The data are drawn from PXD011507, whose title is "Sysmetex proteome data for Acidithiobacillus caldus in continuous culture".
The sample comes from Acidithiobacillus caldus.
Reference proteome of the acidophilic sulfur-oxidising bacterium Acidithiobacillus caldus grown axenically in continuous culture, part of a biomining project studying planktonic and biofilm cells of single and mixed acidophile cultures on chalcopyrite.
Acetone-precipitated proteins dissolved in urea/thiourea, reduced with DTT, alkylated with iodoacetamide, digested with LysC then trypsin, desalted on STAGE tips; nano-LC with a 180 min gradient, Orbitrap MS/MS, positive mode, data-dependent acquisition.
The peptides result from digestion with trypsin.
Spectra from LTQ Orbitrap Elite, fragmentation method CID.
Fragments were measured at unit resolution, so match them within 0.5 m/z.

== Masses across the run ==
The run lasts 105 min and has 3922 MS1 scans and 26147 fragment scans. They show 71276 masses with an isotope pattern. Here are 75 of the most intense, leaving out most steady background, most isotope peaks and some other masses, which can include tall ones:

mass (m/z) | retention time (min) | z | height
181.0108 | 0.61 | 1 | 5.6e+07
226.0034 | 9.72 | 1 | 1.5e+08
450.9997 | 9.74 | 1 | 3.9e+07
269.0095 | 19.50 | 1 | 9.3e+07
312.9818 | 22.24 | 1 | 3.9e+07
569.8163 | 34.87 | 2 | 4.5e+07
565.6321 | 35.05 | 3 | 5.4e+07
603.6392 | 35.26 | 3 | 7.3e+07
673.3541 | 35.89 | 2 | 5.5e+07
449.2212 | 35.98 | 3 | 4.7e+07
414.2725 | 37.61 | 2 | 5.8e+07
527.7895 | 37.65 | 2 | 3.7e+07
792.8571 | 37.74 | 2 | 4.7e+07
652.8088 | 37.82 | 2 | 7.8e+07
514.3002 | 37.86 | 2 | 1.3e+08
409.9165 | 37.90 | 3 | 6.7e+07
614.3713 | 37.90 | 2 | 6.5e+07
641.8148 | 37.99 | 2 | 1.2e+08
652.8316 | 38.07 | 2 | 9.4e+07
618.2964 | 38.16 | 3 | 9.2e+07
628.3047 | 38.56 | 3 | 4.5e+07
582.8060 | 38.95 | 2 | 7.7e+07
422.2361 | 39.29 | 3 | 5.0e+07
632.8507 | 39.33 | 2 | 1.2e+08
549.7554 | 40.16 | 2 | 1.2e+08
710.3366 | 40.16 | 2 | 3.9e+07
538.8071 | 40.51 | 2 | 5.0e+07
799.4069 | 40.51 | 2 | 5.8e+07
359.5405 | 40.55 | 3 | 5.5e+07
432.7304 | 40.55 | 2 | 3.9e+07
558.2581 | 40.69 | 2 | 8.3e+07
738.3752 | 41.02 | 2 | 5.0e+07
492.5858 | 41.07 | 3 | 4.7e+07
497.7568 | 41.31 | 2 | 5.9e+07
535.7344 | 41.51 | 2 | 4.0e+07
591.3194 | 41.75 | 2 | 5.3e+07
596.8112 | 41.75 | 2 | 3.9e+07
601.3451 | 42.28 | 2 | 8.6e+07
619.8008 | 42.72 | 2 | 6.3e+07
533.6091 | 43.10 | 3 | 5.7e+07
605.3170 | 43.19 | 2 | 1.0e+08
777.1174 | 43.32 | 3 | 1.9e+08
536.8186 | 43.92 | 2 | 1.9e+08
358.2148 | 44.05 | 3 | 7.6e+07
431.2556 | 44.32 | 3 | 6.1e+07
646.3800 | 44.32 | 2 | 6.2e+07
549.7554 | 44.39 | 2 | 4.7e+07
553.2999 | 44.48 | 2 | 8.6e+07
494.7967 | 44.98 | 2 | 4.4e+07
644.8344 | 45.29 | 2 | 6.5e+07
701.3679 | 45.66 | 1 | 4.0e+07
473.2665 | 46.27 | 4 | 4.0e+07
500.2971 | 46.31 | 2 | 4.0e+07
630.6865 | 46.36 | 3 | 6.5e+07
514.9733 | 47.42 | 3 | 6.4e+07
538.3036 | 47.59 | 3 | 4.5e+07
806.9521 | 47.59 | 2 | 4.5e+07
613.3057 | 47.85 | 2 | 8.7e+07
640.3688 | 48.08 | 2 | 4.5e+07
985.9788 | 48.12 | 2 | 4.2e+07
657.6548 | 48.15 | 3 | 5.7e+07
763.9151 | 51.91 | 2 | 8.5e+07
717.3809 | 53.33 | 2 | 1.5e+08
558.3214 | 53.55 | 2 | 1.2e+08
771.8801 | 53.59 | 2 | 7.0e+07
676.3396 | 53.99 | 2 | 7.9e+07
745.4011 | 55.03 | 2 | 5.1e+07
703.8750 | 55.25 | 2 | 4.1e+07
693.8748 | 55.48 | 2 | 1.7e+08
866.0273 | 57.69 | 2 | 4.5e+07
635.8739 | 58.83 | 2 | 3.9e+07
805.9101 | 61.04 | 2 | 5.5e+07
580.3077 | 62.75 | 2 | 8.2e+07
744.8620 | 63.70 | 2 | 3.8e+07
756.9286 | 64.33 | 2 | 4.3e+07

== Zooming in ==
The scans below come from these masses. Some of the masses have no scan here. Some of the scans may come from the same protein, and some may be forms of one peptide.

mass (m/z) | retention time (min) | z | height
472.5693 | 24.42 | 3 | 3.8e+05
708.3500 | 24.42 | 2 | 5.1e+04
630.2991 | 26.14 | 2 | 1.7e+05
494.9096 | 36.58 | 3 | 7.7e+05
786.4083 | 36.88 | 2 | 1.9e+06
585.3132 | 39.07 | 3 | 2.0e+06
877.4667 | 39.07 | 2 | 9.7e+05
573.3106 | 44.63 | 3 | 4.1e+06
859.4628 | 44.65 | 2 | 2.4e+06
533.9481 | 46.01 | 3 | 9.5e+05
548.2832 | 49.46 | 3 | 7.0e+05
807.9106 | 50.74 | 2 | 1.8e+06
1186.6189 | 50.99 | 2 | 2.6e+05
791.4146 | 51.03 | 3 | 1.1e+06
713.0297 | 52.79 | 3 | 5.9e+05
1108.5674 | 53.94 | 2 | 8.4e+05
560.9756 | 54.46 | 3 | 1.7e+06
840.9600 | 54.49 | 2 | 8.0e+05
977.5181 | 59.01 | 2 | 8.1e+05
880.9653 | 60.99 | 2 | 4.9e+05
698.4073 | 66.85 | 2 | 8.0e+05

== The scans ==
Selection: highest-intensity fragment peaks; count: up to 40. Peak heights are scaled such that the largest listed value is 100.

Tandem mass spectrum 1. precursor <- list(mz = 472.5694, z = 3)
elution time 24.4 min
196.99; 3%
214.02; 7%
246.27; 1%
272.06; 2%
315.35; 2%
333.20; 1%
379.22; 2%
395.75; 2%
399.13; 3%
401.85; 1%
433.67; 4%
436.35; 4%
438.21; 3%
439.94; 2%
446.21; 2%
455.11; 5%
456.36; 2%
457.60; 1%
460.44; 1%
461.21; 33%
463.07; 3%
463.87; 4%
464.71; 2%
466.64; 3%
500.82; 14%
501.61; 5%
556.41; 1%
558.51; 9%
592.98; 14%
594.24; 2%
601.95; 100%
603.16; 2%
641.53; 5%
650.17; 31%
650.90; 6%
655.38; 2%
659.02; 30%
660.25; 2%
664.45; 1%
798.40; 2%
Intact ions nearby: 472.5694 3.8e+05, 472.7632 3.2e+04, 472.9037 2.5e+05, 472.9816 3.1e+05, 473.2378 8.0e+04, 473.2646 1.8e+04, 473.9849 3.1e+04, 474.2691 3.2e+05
Best match: VNSDENPELSRR, 99%
From: Thioredoxin (BAE27_10010, A0A1E7YLB5)
Peaks accounted for: y7++ = 436.35, y8++ = 500.82, y9++ = 558.51, y10++ = 601.95, y11++ = 659.02, b2 = 214.02, y10-H2O++ = 592.98, b4-NH3 = 399.13, precursor-H2O+++ = 466.64

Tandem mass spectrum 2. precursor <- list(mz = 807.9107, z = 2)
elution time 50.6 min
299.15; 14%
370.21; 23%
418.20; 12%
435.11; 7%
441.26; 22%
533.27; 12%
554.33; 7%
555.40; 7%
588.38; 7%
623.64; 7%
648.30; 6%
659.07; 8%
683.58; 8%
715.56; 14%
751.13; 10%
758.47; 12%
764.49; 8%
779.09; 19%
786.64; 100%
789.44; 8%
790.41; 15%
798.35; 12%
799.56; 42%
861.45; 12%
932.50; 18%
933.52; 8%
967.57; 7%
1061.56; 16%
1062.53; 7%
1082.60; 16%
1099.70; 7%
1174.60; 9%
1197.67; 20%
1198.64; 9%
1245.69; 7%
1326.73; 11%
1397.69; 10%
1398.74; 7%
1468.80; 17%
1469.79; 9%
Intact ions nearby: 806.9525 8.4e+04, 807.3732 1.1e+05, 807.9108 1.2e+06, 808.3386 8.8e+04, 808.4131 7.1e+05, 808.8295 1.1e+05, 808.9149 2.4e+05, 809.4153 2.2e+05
Best match: [Carbamyl]-AALAALEAGRDDEAAK, 90%
From: Thioredoxin (BAE27_10010, A0A1E7YLB5)
Peaks accounted for: y4 = 418.20, y5 = 533.27, y6 = 648.30, y8 = 861.45, y9 = 932.50, y10 = 1061.56, y11 = 1174.60, y12 = 1245.69, y12++ = 623.64, y13++ = 659.07, y14++ = 715.56, y15++ = 751.13, b3 = 299.15, b4 = 370.21, b5 = 441.26, b6 = 554.33, b7 = 683.58, b10 = 967.57, b11 = 1082.60, b12 = 1197.67, b13 = 1326.73, b14 = 1397.69, b15 = 1468.80, y9 iso1 = 933.52, y10 iso1 = 1062.53, b12 iso1 = 1198.64, b14 iso1 = 1398.74, b15 iso1 = 1469.79

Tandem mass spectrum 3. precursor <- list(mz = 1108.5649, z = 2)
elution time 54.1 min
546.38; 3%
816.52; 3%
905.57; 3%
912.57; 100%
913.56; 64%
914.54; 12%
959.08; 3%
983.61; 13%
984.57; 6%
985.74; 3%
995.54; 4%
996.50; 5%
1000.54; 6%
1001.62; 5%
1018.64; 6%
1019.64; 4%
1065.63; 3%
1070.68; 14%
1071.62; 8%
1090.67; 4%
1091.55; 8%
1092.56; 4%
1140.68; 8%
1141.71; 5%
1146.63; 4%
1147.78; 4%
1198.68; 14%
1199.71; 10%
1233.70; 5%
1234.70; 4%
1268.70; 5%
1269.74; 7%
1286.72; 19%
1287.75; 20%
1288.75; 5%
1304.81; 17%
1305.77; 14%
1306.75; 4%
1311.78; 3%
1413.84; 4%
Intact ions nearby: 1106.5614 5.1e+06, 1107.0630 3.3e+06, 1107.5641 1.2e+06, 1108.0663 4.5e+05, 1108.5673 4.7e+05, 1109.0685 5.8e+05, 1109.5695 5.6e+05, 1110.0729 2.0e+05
Best match: ALQEFSQTIQSAPPTAELER, 90%
From: Thioredoxin (BAE27_10010, A0A1E7YLB5)
Peaks accounted for: y4 = 546.38, y8 = 912.57, y9 = 983.61, y10 = 1070.68, y11 = 1198.68, y12 = 1311.78, b8 = 905.57, b9 = 1018.64, b10 = 1146.63, b11 = 1233.70, b12 = 1304.81, b9-H2O = 1000.54, b12-H2O = 1286.72, b12-NH3 = 1287.75, y8 iso1 = 913.56, y9 iso1 = 984.57, b9 iso1 = 1019.64, y10 iso1 = 1071.62, b10 iso1 = 1147.78, y11 iso1 = 1199.71, b11 iso1 = 1234.70, b12-NH3 iso1 = 1288.75, b12 iso1 = 1305.77

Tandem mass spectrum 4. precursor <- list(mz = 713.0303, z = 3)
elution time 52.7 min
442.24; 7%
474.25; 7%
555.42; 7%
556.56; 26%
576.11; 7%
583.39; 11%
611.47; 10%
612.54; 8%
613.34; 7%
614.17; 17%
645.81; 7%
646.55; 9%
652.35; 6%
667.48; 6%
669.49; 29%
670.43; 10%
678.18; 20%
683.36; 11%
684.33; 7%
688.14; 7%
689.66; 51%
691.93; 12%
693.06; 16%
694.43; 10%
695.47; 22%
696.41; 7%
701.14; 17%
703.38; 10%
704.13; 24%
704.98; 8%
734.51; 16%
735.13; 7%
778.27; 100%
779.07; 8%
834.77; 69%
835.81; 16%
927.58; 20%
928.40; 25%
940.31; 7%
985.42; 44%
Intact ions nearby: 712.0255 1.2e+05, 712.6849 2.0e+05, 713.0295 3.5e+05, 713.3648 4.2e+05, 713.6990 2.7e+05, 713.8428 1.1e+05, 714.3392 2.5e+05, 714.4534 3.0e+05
Best match: APDWLSLQDRPPEEQSLR, 90%
From: Lipoate--protein ligase (BAE27_03020, A0A1E7YQG9)
Peaks accounted for: y9++ = 556.56, y11++ = 678.18, y12++ = 734.51, y13++ = 778.27, y14++ = 834.77, y15++ = 927.58, y16++ = 985.42, y17+++ = 689.66, b6-H2O = 652.35, a4 = 442.24

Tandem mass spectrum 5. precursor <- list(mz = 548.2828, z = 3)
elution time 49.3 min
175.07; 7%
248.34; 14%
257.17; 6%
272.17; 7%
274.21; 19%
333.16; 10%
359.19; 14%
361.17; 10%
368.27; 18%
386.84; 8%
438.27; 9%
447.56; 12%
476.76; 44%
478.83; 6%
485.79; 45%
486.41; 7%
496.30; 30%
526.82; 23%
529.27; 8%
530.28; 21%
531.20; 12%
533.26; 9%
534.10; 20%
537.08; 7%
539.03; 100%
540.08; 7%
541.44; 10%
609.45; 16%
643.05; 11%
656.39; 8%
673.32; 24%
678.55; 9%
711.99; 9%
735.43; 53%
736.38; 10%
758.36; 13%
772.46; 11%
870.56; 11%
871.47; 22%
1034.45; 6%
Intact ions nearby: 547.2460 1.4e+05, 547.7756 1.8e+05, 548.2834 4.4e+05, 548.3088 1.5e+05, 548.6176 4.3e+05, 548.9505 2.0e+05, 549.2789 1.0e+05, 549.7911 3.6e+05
Best match: [Carbamyl]-GDDRAEALYLHALR, 45%
From: Thioredoxin (BAE27_10010, A0A1E7YLB5), if the peptide is right
Peaks accounted for: y1 = 175.07, y3 = 359.19, y4 = 496.30, y5 = 609.45, y6 = 772.46, y6++ = 386.84, y8++ = 478.83, y11+++ = 438.27, y12+++ = 476.76, b7 = 758.36, b8 = 871.47, b9 = 1034.45, b11++ = 643.05, b12++ = 678.55, a5 = 530.28

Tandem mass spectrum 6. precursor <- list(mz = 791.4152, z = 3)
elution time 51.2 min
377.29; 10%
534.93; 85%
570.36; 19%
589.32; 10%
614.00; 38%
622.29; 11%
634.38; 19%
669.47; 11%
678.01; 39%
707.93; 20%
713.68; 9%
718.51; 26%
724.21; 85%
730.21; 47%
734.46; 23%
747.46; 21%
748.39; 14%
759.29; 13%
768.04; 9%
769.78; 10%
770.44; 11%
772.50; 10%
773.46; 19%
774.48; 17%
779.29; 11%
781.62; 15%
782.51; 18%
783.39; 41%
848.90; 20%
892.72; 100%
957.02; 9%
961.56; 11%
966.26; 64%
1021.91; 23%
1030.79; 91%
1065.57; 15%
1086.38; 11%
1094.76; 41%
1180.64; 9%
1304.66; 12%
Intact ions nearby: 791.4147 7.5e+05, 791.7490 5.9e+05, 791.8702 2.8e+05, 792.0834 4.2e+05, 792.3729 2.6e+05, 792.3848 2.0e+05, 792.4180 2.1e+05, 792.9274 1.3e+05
Best match: ALQEFSQTIQSAPPTAELERR, 99%
From: Thioredoxin (BAE27_10010, A0A1E7YLB5)
Peaks accounted for: y6 = 773.46, y9++ = 534.93, y10++ = 570.36, y11++ = 614.00, y12++ = 678.01, y13++ = 734.46, y15++ = 848.90, y16++ = 892.72, y17++ = 966.26, y18++ = 1030.79, y19++ = 1094.76, y19+++ = 730.21, y20+++ = 768.04, b5 = 589.32, b12 = 1304.66, b18++ or y17-H2O++ = 957.02

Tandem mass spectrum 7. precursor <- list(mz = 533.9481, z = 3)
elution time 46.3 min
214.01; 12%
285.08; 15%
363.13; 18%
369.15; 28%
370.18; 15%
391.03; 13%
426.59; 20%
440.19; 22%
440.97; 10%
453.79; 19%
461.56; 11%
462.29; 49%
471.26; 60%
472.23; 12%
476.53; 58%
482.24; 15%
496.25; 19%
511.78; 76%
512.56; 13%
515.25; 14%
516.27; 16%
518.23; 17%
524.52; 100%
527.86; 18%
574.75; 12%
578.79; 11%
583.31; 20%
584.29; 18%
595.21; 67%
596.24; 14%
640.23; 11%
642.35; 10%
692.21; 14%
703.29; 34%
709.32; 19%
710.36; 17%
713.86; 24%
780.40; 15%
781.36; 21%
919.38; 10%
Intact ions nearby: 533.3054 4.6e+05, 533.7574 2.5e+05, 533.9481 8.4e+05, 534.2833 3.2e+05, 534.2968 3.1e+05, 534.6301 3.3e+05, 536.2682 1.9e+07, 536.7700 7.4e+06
Best match: GDDRAEALYLHALR, 60%
From: Thioredoxin (BAE27_10010, A0A1E7YLB5), if the peptide is right
Peaks accounted for: y10++ = 578.79, b5 = 515.25, y4 or b9++ = 496.25

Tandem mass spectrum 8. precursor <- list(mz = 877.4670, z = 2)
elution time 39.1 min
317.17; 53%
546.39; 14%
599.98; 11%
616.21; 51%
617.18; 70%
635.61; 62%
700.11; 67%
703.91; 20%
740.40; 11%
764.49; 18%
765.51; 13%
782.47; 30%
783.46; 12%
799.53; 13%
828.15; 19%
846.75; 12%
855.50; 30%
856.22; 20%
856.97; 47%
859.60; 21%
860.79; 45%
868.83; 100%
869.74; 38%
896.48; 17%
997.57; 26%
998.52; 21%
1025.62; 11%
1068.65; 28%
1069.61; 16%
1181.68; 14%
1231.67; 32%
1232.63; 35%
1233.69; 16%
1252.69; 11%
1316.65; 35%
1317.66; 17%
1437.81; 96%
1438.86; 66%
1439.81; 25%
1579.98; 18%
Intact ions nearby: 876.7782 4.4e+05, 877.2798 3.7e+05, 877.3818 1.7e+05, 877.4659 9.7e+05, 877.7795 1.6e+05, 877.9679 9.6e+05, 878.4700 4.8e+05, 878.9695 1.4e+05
Best match: LLEEALATNPRNDAAR, 99%
From: Thioredoxin (BAE27_10010, A0A1E7YLB5)
Peaks accounted for: y3 = 317.17, y5 = 546.39, y7 = 799.53, y11++ = 599.98, y12++ = 635.61, y13++ = 700.11, y14++ = 764.49, b7 = 740.40, b13 = 1437.81, b15 = 1579.98, y8-NH3 = 896.48, y9-NH3 = 997.57, y10-NH3 = 1068.65, y11-NH3 = 1181.68, y12-NH3 = 1252.69, precursor-H2O++ = 868.83, y10-NH3 iso1 = 1069.61, b13 iso1 = 1438.86

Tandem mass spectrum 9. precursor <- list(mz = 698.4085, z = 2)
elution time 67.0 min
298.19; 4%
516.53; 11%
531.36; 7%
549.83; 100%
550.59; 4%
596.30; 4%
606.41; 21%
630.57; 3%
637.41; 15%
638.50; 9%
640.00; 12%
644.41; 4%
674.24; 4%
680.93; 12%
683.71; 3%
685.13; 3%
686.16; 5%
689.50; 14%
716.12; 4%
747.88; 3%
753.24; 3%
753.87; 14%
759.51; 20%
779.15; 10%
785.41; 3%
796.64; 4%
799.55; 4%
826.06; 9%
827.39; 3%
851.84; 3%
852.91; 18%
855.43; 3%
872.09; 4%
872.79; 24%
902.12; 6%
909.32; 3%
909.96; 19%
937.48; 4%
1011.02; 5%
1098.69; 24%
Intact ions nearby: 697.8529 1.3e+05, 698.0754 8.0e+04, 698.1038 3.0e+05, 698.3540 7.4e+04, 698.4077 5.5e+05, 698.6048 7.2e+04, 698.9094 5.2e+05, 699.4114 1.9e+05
Best match: ALLPELPSMAVVR, 90%
From: Lipoate--protein ligase (BAE27_03020, A0A1E7YQG9)
Peaks accounted for: y7 = 759.51, y8 = 872.79, y10 = 1098.69, y10++ = 549.83, y11++ = 606.41, b3 = 298.19, b6 = 637.41, y6-H2O = 644.41, y8-NH3 = 855.43, precursor-H2O++ = 689.50

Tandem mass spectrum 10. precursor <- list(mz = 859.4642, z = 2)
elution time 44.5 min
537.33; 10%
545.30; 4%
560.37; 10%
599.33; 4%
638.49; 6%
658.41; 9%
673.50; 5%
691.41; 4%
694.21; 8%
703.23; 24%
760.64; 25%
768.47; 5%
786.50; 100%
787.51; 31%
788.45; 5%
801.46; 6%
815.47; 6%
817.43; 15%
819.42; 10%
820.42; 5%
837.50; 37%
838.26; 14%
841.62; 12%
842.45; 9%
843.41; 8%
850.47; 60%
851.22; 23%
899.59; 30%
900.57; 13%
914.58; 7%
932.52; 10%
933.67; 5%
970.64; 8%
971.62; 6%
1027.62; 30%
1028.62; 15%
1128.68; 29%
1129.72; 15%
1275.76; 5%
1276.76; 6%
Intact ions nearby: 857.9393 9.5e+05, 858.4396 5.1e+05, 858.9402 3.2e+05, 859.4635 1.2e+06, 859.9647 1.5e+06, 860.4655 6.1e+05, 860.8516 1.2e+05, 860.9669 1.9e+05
Best match: VVDEFTGALPESAVRK, 99%
From: Thioredoxin (BAE27_10010, A0A1E7YLB5)
Peaks accounted for: y5 = 560.37, y7 = 786.50, y8 = 899.59, y9 = 970.64, y10 = 1027.62, y11 = 1128.68, y12 = 1275.76, y12++ = 638.49, y13++ = 703.23, y14++ = 760.64, b6 = 691.41, b8 = 819.42, b9 = 932.52, y7-H2O = 768.47, b6-H2O = 673.50, b8-H2O = 801.46, b9-H2O = 914.58, precursor-H2O++ = 850.47, y7 iso1 = 787.51, b8 iso1 = 820.42, y8 iso1 = 900.57, b9 iso1 = 933.67, y9 iso1 = 971.62, y10 iso1 = 1028.62, y11 iso1 = 1129.72

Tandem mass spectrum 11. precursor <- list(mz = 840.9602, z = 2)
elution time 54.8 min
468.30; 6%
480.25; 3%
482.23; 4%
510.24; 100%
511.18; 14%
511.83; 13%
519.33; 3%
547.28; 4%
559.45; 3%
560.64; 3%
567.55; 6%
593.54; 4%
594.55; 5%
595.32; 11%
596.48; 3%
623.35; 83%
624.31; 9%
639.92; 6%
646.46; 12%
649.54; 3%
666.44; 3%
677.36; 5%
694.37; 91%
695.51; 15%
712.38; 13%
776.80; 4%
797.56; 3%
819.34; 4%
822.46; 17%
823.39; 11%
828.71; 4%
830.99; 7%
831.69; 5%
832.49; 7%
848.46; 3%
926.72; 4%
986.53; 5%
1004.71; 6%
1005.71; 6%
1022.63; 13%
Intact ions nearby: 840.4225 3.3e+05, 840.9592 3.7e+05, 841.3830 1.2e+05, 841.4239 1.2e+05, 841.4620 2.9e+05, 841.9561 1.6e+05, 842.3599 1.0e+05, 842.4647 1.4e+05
Best match: FLEGIVPPPGDDLRR, 90%
From: Thioredoxin (BAE27_10010, A0A1E7YLB5)
Peaks accounted for: y4 = 559.45, y9 = 1022.63, y9++ = 511.83, y12++ = 646.46

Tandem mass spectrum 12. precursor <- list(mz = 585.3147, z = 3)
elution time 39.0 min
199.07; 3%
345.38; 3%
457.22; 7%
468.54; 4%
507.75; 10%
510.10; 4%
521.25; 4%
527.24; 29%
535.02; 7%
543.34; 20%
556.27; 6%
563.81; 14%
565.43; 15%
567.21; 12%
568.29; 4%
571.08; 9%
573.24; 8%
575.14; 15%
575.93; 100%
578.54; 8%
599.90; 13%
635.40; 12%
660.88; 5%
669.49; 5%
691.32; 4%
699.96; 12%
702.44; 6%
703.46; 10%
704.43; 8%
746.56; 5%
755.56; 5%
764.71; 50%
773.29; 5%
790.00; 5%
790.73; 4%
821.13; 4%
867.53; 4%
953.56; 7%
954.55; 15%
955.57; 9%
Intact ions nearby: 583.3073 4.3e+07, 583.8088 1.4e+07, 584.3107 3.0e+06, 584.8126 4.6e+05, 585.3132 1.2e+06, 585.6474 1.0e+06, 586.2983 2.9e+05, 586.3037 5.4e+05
Same neutral mass as scan 8, at another charge and at about the same time. Recurring here: scan 8's y11++, y12++, y13++ and y14++.
Best match: LLEEALATNPRNDAAR, 99%
From: Thioredoxin (BAE27_10010, A0A1E7YLB5)
Peaks accounted for: y6 = 702.44, y9++ = 507.75, y10++ = 543.34, y11++ = 599.90, y12++ = 635.40, y13++ = 699.96, y14++ = 764.71, y15++ = 821.13, b5 = 556.27, b6 = 669.49, b10++ = 527.24, b15++ = 790.73

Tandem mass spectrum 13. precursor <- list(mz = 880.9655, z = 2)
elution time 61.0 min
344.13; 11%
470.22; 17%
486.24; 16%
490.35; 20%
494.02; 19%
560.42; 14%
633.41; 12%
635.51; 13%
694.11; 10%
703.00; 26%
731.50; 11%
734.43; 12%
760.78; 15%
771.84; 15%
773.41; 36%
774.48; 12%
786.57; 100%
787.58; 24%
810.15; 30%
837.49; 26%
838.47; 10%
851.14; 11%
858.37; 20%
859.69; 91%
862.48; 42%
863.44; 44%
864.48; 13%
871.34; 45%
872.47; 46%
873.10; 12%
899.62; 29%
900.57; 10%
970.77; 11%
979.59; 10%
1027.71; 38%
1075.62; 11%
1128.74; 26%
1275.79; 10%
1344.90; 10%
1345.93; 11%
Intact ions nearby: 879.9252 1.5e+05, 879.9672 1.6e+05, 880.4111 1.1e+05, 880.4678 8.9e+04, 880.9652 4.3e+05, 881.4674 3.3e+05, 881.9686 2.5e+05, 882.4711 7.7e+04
Against scan 10, the neutral mass is about 43.00 Da heavier. The peaks in common include that scan's y7, y8, y9, y10, y11, y12, y13++ and y14++. Shifted by that mass: that scan's b6 to 734.43, b8 to 862.48.
Best match: [Carbamyl]-VVDEFTGALPESAVRK, 90%
From: Thioredoxin (BAE27_10010, A0A1E7YLB5)
Peaks accounted for: y5 = 560.42, y7 = 786.57, y8 = 899.62, y9 = 970.77, y10 = 1027.71, y11 = 1128.74, y12 = 1275.79, y13++ = 703.00, y14++ = 760.78, y15++ = 810.15, b4 = 486.24, b5 = 633.41, b6 = 734.43, b8 = 862.48, y13-H2O++ = 694.11, b7-H2O = 773.41, b7-H2O iso1 = 774.48, y7 iso1 = 787.58, y8 iso1 = 900.57

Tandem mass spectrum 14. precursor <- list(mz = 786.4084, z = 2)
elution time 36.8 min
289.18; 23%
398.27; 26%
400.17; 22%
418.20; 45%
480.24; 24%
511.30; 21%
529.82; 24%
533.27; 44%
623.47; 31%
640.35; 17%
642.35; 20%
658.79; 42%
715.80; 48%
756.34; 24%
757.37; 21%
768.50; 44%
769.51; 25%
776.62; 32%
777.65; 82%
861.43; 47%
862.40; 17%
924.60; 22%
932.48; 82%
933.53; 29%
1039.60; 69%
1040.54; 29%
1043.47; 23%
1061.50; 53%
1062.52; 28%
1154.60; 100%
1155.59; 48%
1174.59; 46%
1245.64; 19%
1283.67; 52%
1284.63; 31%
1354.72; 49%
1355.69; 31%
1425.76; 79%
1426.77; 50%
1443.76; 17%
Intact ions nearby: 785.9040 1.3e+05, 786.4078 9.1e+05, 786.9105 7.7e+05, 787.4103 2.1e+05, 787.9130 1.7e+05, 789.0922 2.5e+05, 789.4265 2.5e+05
Against scan 2, the neutral mass is about 43.00 Da lighter. The peaks in common include scan 2's y8, y9, y10, y11, y12, y12++, y13++ and y14++. Moved by the same mass: that scan's b5 to 398.27, b6 to 511.30, b7 to 640.35, b10 to 924.60, b11 to 1039.60.
Best match: AALAALEAGRDDEAAK, 99%
From: Thioredoxin (BAE27_10010, A0A1E7YLB5)
Peaks accounted for: y3 = 289.18, y4 = 418.20, y5 = 533.27, y8 = 861.43, y9 = 932.48, y10 = 1061.50, y11 = 1174.59, y12 = 1245.64, y12++ = 623.47, y13++ = 658.79, y14++ = 715.80, b5 = 398.27, b6 = 511.30, b7 = 640.35, b9 = 768.50, b10 = 924.60, b11 = 1039.60, b12 = 1154.60, b13 = 1283.67, b13++ = 642.35, b14 = 1354.72, b15 = 1425.76, y4-H2O = 400.17, y10-H2O = 1043.47, precursor-H2O++ = 777.65, b9 iso1 = 769.51, y8 iso1 = 862.40, y9 iso1 = 933.53, b11 iso1 = 1040.54, y10 iso1 = 1062.52, b12 iso1 = 1155.59, b13 iso1 = 1284.63, b14 iso1 = 1355.69, b15 iso1 = 1426.77

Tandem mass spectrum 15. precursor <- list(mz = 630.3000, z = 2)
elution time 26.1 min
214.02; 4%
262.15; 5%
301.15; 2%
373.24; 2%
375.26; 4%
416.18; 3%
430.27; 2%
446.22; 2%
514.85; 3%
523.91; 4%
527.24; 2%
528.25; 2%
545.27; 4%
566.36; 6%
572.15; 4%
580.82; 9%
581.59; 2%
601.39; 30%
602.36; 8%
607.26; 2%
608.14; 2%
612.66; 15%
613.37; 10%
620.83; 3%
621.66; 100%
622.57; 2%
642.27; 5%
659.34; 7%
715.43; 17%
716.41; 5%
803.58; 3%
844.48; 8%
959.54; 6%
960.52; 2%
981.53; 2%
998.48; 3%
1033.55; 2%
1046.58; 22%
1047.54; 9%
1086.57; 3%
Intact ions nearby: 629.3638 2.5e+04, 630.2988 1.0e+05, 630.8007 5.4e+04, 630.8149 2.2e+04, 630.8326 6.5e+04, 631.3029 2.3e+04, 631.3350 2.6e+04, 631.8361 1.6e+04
Relative to scan 1, this peptide measures about 156.10 Da lighter. The peaks in common include that scan's b2. Shifted by that mass, divided by the ion's charge: that scan's y10++ to 523.91 (y9++ here), y11++ to 580.82 (y10++ here).
Best match: VNSDENPELSR, 99%
From: Thioredoxin (BAE27_10010, A0A1E7YLB5)
Peaks accounted for: y2 = 262.15, y3 = 375.26, y5 = 601.39, y6 = 715.43, y7 = 844.48, y8 = 959.54, y9 = 1046.58, y9++ = 523.91, y10++ = 580.82, b2 = 214.02, b4 = 416.18, b5 = 545.27, b6 = 659.34, b9 = 998.48, y9-H2O++ = 514.85, b5-H2O = 527.24, b5-NH3 = 528.25, b6-NH3 = 642.27, b9-NH3 = 981.53, precursor-H2O++ = 621.66, y5 iso1 = 602.36, y6 iso1 = 716.41, y8 iso1 = 960.52, y9 iso1 = 1047.54

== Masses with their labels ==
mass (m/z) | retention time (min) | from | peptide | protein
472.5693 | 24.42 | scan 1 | VNSDENPELSRR | Thioredoxin (A0A1E7YLB5)
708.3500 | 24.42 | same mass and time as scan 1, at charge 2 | VNSDENPELSRR | Thioredoxin (A0A1E7YLB5)
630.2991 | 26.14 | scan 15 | VNSDENPELSR | Thioredoxin (A0A1E7YLB5)
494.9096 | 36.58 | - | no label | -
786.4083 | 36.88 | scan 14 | AALAALEAGRDDEAAK | Thioredoxin (A0A1E7YLB5)
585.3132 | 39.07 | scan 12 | LLEEALATNPRNDAAR | Thioredoxin (A0A1E7YLB5)
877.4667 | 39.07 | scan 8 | LLEEALATNPRNDAAR | Thioredoxin (A0A1E7YLB5)
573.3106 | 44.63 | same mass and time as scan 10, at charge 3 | VVDEFTGALPESAVRK | Thioredoxin (A0A1E7YLB5)
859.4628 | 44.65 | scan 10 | VVDEFTGALPESAVRK | Thioredoxin (A0A1E7YLB5)
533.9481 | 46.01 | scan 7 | GDDRAEALYLHALR (uncertain) | Thioredoxin (A0A1E7YLB5), if the peptide is right
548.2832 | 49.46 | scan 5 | [Carbamyl]-GDDRAEALYLHALR (only a guess) | Thioredoxin (A0A1E7YLB5), if the peptide is right
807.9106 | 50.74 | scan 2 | [Carbamyl]-AALAALEAGRDDEAAK | Thioredoxin (A0A1E7YLB5)
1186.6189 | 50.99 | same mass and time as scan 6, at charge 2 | ALQEFSQTIQSAPPTAELERR | Thioredoxin (A0A1E7YLB5)
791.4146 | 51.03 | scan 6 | ALQEFSQTIQSAPPTAELERR | Thioredoxin (A0A1E7YLB5)
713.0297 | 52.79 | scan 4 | APDWLSLQDRPPEEQSLR | Lipoate--protein ligase (A0A1E7YQG9)
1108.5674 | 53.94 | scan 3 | ALQEFSQTIQSAPPTAELER | Thioredoxin (A0A1E7YLB5)
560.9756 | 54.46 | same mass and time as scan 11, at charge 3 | FLEGIVPPPGDDLRR | Thioredoxin (A0A1E7YLB5)
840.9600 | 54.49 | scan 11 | FLEGIVPPPGDDLRR | Thioredoxin (A0A1E7YLB5)
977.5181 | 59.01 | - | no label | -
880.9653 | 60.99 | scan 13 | [Carbamyl]-VVDEFTGALPESAVRK | Thioredoxin (A0A1E7YLB5)
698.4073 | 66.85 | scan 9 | ALLPELPSMAVVR | Lipoate--protein ligase (A0A1E7YQG9)

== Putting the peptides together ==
- Scans 1, 2, 3, 6, 8, 10, 11, 12, 13, 14 and 15: 8 peptides of Thioredoxin (BAE27_10010, A0A1E7YLB5). These scans cover residues 63-74, 91-153 and 191-211 of its 289 residues. Scans 5 and 7 may belong here too.
- Scans 4 and 9: 2 peptides of Lipoate--protein ligase (BAE27_03020, A0A1E7YQG9). These scans cover residues 201-213 and 253-270 of its 365 residues.